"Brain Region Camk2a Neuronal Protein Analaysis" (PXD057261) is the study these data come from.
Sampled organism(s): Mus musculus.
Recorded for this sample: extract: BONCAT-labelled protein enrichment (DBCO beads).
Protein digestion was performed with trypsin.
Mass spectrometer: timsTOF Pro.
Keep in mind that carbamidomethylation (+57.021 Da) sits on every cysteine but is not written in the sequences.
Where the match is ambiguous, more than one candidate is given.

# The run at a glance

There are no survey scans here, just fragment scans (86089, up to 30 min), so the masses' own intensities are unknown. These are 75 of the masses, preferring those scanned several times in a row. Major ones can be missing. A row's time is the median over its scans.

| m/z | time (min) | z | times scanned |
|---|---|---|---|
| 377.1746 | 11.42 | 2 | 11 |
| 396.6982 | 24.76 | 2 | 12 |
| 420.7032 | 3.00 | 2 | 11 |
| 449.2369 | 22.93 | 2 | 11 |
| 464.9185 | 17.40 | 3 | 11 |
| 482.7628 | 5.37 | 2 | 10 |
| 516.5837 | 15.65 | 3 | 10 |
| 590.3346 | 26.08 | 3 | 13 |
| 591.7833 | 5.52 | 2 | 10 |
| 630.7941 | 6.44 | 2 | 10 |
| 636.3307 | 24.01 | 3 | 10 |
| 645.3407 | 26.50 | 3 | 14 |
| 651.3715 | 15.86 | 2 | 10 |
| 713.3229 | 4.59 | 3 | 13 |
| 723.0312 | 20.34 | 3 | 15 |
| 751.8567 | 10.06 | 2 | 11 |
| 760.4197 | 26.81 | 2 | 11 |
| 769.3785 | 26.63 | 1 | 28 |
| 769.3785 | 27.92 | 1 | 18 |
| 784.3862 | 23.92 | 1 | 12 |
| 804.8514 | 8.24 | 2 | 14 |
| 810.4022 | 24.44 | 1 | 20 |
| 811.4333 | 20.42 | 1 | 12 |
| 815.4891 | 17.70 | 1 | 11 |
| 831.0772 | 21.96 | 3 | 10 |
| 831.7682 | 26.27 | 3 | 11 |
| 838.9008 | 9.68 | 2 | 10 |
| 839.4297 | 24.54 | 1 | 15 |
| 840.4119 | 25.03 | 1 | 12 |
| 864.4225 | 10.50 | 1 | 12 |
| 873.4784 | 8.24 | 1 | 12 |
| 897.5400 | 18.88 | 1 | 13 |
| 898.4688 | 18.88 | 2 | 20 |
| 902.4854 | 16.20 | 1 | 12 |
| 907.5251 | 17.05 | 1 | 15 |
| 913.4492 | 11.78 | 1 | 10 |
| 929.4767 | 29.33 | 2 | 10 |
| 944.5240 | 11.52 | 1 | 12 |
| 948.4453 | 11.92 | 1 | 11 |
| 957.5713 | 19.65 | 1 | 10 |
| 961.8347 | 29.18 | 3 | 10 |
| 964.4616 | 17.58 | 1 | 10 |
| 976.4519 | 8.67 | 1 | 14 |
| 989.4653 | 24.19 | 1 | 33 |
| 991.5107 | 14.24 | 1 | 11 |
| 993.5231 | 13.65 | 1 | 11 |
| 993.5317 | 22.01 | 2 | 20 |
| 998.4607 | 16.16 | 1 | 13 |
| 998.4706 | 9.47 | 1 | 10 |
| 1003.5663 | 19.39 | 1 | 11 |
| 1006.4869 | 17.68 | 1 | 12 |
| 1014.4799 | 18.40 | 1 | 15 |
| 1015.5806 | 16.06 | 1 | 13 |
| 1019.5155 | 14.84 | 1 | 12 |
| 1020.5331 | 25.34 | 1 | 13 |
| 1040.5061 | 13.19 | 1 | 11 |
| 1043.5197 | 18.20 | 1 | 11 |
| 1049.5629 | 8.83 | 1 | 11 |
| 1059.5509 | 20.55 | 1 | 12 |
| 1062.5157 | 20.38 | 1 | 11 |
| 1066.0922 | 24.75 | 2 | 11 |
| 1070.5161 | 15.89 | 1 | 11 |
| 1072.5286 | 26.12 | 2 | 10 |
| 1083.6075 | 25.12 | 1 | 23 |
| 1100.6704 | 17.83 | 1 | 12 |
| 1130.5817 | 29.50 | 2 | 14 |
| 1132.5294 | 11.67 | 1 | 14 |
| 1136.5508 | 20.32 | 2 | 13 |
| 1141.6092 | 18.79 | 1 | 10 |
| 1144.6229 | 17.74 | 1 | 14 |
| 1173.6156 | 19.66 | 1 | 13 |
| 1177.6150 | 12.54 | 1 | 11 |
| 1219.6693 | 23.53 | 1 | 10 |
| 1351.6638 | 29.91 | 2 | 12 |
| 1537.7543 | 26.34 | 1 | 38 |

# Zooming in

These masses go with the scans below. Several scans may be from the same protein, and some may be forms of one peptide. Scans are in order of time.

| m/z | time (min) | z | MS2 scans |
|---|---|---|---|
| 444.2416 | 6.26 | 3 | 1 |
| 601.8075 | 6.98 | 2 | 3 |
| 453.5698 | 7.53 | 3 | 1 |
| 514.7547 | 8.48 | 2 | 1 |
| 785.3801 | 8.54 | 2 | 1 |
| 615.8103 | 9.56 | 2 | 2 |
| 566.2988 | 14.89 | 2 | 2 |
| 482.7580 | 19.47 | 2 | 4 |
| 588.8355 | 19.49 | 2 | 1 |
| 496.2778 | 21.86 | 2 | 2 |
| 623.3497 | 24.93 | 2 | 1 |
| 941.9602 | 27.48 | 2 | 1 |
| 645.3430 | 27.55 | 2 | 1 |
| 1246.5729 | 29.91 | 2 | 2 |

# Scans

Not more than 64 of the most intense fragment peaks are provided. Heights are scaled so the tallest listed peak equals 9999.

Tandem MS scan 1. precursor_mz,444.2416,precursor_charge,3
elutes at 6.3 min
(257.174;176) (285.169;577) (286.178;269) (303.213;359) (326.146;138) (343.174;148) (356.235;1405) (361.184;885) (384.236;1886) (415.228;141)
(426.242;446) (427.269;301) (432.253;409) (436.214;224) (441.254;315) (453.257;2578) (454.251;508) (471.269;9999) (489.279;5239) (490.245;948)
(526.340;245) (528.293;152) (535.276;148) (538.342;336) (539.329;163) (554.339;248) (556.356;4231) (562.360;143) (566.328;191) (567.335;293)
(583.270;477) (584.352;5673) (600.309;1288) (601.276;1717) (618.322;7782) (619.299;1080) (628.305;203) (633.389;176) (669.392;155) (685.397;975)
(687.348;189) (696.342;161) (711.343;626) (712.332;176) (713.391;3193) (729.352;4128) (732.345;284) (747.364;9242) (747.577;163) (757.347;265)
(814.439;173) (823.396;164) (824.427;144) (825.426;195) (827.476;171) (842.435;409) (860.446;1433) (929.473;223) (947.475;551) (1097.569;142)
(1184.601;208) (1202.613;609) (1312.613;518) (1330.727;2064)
Interpretation: RQVSIEEGERK, probability 99%
Source protein: Ras-related protein Rab-6A (Rab6a, P35279)
Assigned peaks: {"y2": 303.213, "y3": 432.253, "y4": 489.279, "y5": 618.322, "y6": 747.364, "y7": 860.446, "y8": 947.475, "b2": 285.169, "b3": 384.236, "b4": 471.269, "b5": 584.352, "b6": 713.391, "b7": 842.435, "b10": 1184.601, "y3-NH3": 415.228, "y5-H2O": 600.309, "y6-H2O": 729.352, "y8-H2O": 929.473, "b4-H2O": 453.257, "b7-H2O": 824.427, "a2": 257.174, "a3": 356.235, "a5": 556.356, "a6": 685.397, "a7": 814.439, "internal-GER": 343.174}

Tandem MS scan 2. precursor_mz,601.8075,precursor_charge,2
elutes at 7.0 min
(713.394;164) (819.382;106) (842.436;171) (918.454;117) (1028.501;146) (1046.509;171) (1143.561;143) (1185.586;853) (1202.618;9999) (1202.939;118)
Relative to scan 1, this peptide measures about 128.10 Da lighter. Shared peaks include scan 1's b6 and b7. Shifted by that mass: that scan's y8 to 819.382 (y7 here).
Interpretation: RQVSIEEGER, probability 90%
Source protein: Ras-related protein Rab-6A (Rab6a, P35279)
Assigned peaks: {"y7": 819.382, "y8": 918.454, "y9": 1046.509, "b6": 713.394, "b7": 842.436, "b9": 1028.501, "precursor": 1202.618}

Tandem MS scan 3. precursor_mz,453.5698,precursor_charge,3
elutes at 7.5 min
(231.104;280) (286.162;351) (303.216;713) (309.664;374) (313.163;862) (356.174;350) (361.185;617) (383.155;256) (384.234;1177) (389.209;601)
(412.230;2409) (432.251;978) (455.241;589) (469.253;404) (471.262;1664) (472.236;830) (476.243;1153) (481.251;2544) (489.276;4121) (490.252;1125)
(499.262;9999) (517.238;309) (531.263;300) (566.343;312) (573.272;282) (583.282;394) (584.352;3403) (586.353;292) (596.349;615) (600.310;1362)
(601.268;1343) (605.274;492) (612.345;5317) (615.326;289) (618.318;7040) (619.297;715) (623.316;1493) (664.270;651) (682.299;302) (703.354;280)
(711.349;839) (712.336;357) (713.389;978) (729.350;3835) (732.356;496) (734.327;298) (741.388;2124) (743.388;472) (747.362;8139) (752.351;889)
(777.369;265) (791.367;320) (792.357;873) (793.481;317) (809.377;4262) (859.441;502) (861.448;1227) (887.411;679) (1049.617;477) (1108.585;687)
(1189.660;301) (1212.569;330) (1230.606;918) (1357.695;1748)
Compared with scan 1, the neutral mass is about 27.98 Da heavier. Shared peaks include that scan's y2, y3, y4, y5 and y6. Moved by the same mass: that scan's b3 to 412.230, b4 to 499.262, b5 to 612.345, b6 to 741.388.
Interpretation: [Formyl]-RQVSIEEGERK, probability 85%
Source protein: Ras-related protein Rab-6A (Rab6a, P35279)
Assigned peaks: {"y2": 303.216, "y3": 432.251, "y4": 489.276, "y5": 618.318, "y5++": 309.664, "y6": 747.362, "b2": 313.163, "b3": 412.230, "b4": 499.262, "b5": 612.345, "b6": 741.388, "y4-H2O": 471.262, "y5-H2O": 600.310, "y6-H2O": 729.350, "b4-H2O": 481.251, "a3": 384.234, "a5": 584.352, "a6": 713.389}

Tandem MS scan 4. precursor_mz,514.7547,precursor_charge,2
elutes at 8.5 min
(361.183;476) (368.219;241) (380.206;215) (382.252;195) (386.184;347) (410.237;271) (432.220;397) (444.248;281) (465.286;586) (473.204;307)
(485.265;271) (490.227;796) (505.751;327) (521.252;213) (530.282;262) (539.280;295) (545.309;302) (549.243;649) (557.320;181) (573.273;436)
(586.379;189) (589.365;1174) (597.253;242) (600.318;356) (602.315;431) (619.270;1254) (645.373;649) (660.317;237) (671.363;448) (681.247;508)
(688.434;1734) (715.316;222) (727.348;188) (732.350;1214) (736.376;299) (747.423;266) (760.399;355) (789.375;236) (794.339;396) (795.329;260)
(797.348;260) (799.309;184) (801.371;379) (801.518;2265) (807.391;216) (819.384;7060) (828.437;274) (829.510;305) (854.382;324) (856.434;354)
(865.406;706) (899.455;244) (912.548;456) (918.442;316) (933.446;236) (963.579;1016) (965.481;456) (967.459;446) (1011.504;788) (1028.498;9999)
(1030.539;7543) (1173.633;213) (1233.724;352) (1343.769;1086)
Interpretation: no confident match

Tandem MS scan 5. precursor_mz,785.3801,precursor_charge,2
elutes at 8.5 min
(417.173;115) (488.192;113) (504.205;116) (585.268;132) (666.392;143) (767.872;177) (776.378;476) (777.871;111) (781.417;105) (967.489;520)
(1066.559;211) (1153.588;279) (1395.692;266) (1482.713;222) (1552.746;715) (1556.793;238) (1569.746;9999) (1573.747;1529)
Interpretation: SSNQSVGEDSYLRK, probability 99%
Source protein: SURP and G-patch domain-containing protein 2 (Sugp2, Q8CH09)
Assigned peaks: {"y5": 666.392, "y6": 781.417, "y8": 967.489, "y9": 1066.559, "y10": 1153.588, "y12": 1395.692, "y13": 1482.713, "b4": 417.173, "b5": 504.205, "b6-H2O": 585.268, "precursor-H2O++": 776.378, "precursor": 1569.746}

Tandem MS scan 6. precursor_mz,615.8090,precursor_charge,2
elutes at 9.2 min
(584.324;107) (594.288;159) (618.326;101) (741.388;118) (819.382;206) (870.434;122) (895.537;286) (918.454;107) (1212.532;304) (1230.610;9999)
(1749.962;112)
Interpretation: [Formyl]-RQVSIEEGER, probability 35%
Source protein: Ras-related protein Rab-6A (Rab6a, P35279), if the peptide is right
Assigned peaks: {"y7": 819.382, "y8": 918.454, "b6": 741.388, "b7": 870.434, "precursor": 1230.610}

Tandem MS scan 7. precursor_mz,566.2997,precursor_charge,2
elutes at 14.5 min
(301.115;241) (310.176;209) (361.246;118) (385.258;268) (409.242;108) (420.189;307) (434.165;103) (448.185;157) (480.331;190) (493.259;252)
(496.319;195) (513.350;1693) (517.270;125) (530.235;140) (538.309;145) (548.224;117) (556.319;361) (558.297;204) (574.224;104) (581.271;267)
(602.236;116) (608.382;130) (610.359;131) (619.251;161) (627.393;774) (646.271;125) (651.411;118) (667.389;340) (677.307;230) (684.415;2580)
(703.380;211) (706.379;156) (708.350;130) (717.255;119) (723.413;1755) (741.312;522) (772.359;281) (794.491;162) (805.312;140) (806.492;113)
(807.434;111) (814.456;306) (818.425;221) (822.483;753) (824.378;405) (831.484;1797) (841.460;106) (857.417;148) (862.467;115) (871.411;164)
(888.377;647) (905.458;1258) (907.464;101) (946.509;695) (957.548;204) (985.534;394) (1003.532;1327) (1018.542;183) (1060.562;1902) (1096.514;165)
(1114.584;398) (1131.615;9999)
Interpretation: AGGDFGNPLRK, probability 99%
Source protein: Ras-related protein Rab-6A (Rab6a, P35279) (or a close relative)
Assigned peaks: {"y4": 513.350, "y5": 627.393, "y6": 684.415, "y7": 831.484, "y8": 946.509, "y9": 1003.532, "y10": 1060.562, "b4": 301.115, "b5": 448.185, "b7": 619.251, "y4-NH3": 496.319, "y6-NH3": 667.389, "y7-NH3": 814.456, "y9-H2O": 985.534, "y9-H2O++": 493.259, "a5": 420.189, "internal-DFGN": 434.165}

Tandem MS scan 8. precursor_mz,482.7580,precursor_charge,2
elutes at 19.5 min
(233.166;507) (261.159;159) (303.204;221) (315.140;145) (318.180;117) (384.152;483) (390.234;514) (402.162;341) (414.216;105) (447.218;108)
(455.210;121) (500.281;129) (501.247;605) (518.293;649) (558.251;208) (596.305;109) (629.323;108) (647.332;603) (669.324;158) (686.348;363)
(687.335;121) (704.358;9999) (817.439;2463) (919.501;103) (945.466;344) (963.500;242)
Interpretation: FLGEQSVGK, probability 99%
Source protein: Ras-related protein Rab-6A (Rab6a, P35279) (or a close relative)
Assigned peaks: {"y3": 303.204, "y4": 390.234, "y5": 518.293, "y6": 647.332, "y7": 704.358, "y8": 817.439, "b2": 261.159, "b3": 318.180, "b4": 447.218, "y5-H2O": 500.281, "y6-H2O": 629.323, "y7-H2O": 686.348, "y7-NH3": 687.335, "b5-NH3": 558.251, "a2": 233.166, "internal-GEQS": 402.162}

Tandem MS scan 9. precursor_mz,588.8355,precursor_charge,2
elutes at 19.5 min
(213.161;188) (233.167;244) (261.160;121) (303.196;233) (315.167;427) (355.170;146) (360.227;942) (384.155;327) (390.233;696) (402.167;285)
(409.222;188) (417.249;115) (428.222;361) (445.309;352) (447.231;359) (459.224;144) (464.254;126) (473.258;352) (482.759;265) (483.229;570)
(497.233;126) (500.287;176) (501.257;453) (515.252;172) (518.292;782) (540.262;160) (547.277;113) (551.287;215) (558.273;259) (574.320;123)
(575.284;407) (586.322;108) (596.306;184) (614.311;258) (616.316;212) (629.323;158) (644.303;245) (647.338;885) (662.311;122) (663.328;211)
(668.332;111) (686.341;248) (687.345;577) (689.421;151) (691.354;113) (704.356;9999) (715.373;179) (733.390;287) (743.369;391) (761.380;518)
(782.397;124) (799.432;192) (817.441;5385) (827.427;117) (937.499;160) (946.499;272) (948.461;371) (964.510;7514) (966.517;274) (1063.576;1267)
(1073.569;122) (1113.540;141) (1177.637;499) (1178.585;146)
Against scan 8, this peptide measures about 212.16 Da heavier. Shared peaks include scan 8's y4, y5, y6, y7 and y8.
Interpretation: LVFLGEQSVGK, probability 99%
Source protein: Ras-related protein Rab-6A (Rab6a, P35279) (or a close relative)
Assigned peaks: {"y4": 390.233, "y5": 518.292, "y6": 647.338, "y7": 704.356, "y8": 817.441, "y8++": 409.222, "y9": 964.510, "y9++": 482.759, "y10": 1063.576, "b2": 213.161, "b3": 360.227, "y5-H2O": 500.287, "y6-H2O": 629.323, "y6-H2O++": 315.167, "y7-H2O": 686.341, "y8-H2O": 799.432, "y9-H2O": 946.499, "internal-FL": 261.160, "internal-VFLG": 417.249}

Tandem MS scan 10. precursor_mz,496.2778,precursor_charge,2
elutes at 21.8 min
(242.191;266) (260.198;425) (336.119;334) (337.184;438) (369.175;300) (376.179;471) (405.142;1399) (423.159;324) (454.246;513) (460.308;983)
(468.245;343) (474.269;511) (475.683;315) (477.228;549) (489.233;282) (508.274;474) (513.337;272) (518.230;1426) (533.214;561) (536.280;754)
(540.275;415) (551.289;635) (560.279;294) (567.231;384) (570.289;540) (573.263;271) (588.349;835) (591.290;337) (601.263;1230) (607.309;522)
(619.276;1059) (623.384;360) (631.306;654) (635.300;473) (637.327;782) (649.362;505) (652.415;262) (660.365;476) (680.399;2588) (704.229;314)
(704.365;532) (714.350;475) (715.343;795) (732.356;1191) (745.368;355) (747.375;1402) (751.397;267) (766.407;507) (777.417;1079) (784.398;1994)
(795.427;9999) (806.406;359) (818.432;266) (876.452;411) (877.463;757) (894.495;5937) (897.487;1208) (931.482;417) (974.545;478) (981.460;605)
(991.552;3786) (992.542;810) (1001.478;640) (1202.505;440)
Interpretation: PVDGYSLLK, probability 99%
Source protein: Ankyrin repeat and sterile alpha motif domain containing 1B (Anks1b, S4R2H2)
Assigned peaks: {"y2": 260.198, "y4": 460.308, "y5": 623.384, "y6": 680.399, "y7": 795.427, "y8": 894.495, "b4": 369.175, "b6": 619.276, "b7": 732.356, "y7-H2O": 777.417, "y8-NH3": 877.463, "b6-H2O": 601.263, "b7-H2O": 714.350, "a7": 704.365, "precursor": 991.552, "internal-DGY": 336.119}

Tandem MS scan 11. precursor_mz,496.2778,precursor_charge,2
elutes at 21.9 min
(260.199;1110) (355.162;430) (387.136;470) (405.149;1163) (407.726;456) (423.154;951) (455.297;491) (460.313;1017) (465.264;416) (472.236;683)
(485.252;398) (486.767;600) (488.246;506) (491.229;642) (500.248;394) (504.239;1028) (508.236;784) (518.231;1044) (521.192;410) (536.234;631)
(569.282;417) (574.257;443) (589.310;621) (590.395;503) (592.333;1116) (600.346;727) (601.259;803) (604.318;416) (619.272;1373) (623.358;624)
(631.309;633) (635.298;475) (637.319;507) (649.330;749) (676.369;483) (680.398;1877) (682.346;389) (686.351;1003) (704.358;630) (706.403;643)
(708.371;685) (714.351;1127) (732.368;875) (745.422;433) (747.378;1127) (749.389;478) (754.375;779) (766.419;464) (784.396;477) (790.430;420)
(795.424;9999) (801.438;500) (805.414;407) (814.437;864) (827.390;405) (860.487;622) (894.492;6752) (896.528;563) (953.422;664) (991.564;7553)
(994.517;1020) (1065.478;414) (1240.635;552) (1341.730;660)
The same precursor as scan 10 and at about the same time. Recurring here: that scan's b6, y2, y4, y6, y7 and y8.
Interpretation: PVDGYSLLK, probability 99%
Source protein: Ankyrin repeat and sterile alpha motif domain containing 1B (Anks1b, S4R2H2)
Assigned peaks: {"y2": 260.199, "y4": 460.313, "y6": 680.398, "y7": 795.424, "y8": 894.492, "b6": 619.272, "b6-H2O": 601.259, "b7-H2O": 714.351, "internal-DGYS": 423.154}

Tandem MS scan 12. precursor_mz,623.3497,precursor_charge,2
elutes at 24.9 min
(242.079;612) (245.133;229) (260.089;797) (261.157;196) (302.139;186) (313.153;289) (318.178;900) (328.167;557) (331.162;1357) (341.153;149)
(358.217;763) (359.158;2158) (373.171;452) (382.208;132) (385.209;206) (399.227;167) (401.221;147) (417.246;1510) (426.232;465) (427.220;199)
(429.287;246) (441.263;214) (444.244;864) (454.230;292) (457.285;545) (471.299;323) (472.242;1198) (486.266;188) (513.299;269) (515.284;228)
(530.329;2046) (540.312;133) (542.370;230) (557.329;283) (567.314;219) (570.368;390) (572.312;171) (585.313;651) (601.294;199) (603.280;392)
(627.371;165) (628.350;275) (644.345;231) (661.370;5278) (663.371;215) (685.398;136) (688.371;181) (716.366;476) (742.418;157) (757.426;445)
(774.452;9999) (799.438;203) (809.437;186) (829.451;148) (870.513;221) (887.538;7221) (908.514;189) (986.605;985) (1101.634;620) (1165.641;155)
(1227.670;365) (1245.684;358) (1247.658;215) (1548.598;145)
Interpretation: GSDVIIMLVGNK, probability 99%
Source protein: Ras-related protein Rab-6A (Rab6a, P35279) (or a close relative)
Assigned peaks: {"y2": 261.157, "y3": 318.178, "y4": 417.246, "y5": 530.329, "y6": 661.370, "y7": 774.452, "y8": 887.538, "y9": 986.605, "y10": 1101.634, "b3": 260.089, "b4": 359.158, "b5": 472.242, "b7": 716.366, "b8": 829.451, "y5-NH3": 513.299, "y6-NH3": 644.345, "y7-NH3": 757.426, "y8-NH3": 870.513, "b3-H2O": 242.079, "b5-H2O": 454.230, "b6-H2O": 567.314, "a4": 331.162, "a5": 444.244, "a7": 688.371, "precursor": 1245.684, "internal-IM": 245.133, "internal-IIM": 358.217, "internal-MLVG": 401.221, "internal-VIIM": 457.285, "internal-IIML": 471.299}

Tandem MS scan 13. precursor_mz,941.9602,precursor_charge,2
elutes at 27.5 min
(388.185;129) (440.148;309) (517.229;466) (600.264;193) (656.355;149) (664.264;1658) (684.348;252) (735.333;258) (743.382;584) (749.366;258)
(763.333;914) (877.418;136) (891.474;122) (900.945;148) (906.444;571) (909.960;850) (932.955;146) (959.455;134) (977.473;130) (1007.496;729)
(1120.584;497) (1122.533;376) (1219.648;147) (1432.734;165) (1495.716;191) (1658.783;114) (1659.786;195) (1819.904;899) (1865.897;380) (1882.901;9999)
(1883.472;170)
Interpretation: [Gln->pyro-Glu]-QLYEM[Oxidation]VLTYSFHQPK, probability 99%
Source protein: Tripeptidyl-peptidase 2 (Tpp2, Q64514)
Assigned peaks: {"y5": 656.355, "y6": 743.382, "y7": 906.444, "y8": 1007.496, "y9": 1120.584, "y10": 1219.648, "y12": 1495.716, "y13": 1658.783, "b3": 388.185, "b4": 517.229, "b5": 664.264, "b6": 763.333, "b8": 977.473, "b5-CH4SO": 600.264, "b8-H2O": 959.455, "b9-H2O": 1122.533, "a6": 735.333, "precursor-CH4SO++": 909.960, "precursor-H2O++": 932.955, "precursor": 1882.901, "internal-YEM[Oxidation]": 440.148, "y13 13C": 1659.786}

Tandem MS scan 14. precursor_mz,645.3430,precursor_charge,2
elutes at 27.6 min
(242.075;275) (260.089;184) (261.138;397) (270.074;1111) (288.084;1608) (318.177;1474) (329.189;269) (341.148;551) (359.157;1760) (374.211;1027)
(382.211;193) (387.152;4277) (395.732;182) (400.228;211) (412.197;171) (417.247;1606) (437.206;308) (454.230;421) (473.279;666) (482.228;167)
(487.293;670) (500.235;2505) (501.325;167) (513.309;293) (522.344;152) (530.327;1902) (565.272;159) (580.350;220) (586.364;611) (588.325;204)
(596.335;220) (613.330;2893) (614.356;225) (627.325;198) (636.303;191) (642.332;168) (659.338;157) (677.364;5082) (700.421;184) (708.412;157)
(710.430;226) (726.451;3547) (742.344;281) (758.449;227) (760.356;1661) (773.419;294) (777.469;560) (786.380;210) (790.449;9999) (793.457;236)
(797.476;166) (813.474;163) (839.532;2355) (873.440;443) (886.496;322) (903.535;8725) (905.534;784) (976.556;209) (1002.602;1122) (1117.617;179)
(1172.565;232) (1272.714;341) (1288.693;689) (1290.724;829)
Compared with scan 12, the neutral mass is about 43.99 Da heavier. Recurring here: scan 12's y3, y4 and y5. Moved by the same mass: scan 12's b7 to 760.356, b8 to 873.440.
Interpretation: [Formyl]-GSDVIIM[Oxidation]LVGNK, probability 85%
Source protein: Ras-related protein Rab-6A (Rab6a, P35279) (or a close relative)
Assigned peaks: {"y3": 318.177, "y4": 417.247, "y5": 530.327, "y6": 677.364, "y7": 790.449, "y7++": 395.732, "y8": 903.535, "y9": 1002.602, "y10": 1117.617, "b3": 288.084, "b4": 387.152, "b5": 500.235, "b7": 760.356, "b8": 873.440, "y5-NH3": 513.309, "y7-CH4SO": 726.451, "y7-NH3": 773.419, "y8-CH4SO": 839.532, "b3-H2O": 270.074, "b5-H2O": 482.228, "b7-H2O": 742.344, "a3": 260.089, "a4": 359.157, "internal-IIM[Oxidation]": 374.211, "internal-VIIM[Oxidation]": 473.279, "internal-IIM[Oxidation]L": 487.293}

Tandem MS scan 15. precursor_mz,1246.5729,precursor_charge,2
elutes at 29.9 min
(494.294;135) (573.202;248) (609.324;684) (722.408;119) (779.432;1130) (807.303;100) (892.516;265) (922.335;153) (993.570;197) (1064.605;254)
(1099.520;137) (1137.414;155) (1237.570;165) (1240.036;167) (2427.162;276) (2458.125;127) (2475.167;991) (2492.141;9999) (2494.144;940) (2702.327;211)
Interpretation: FM[Oxidation]YDSFDNTYQATIGIDFLSK, probability 99%
Source protein: Ras-related protein Rab-6A (Rab6a, P35279) (or a close relative)
Assigned peaks: {"y4": 494.294, "y5": 609.324, "y6": 722.408, "y7": 779.432, "y8": 892.516, "y9": 993.570, "y10": 1064.605, "y19++": 1099.520, "b4": 573.202, "b6": 807.303, "b7": 922.335, "b9": 1137.414, "precursor-H2O++": 1237.570, "precursor": 2492.141}

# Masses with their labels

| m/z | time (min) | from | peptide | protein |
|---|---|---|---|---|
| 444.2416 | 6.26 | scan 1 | RQVSIEEGERK | Rab6a |
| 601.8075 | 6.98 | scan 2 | RQVSIEEGER | Rab6a |
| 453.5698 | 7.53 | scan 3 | [Formyl]-RQVSIEEGERK | Rab6a |
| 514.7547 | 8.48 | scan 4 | no label | - |
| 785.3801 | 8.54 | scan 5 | SSNQSVGEDSYLRK | Sugp2 |
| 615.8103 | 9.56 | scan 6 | [Formyl]-RQVSIEEGER (only a guess) | Rab6a, if the peptide is right |
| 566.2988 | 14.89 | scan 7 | AGGDFGNPLRK | Rab6a (or a close relative) |
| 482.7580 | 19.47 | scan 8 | FLGEQSVGK | Rab6a (or a close relative) |
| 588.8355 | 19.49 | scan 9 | LVFLGEQSVGK | Rab6a (or a close relative) |
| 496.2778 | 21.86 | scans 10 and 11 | PVDGYSLLK | Anks1b |
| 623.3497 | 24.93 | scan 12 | GSDVIIMLVGNK | Rab6a (or a close relative) |
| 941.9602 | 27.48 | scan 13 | [Gln->pyro-Glu]-QLYEM[Oxidation]VLTYSFHQPK | Tpp2 |
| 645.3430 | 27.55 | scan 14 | [Formyl]-GSDVIIM[Oxidation]LVGNK | Rab6a (or a close relative) |
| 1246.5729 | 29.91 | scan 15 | FM[Oxidation]YDSFDNTYQATIGIDFLSK | Rab6a (or a close relative) |

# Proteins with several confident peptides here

- Scans 1, 2, 3, 7, 8, 9, 12, 14 and 15: 7 peptides of Ras-related protein Rab-6A (Rab6a, P35279). These scans cover residues 3-13, 16-26, 33-53, 116-127 and 134-144 of its 208 residues. 5 of the peptides could also come from a close relative. Scan 6 may belong here too.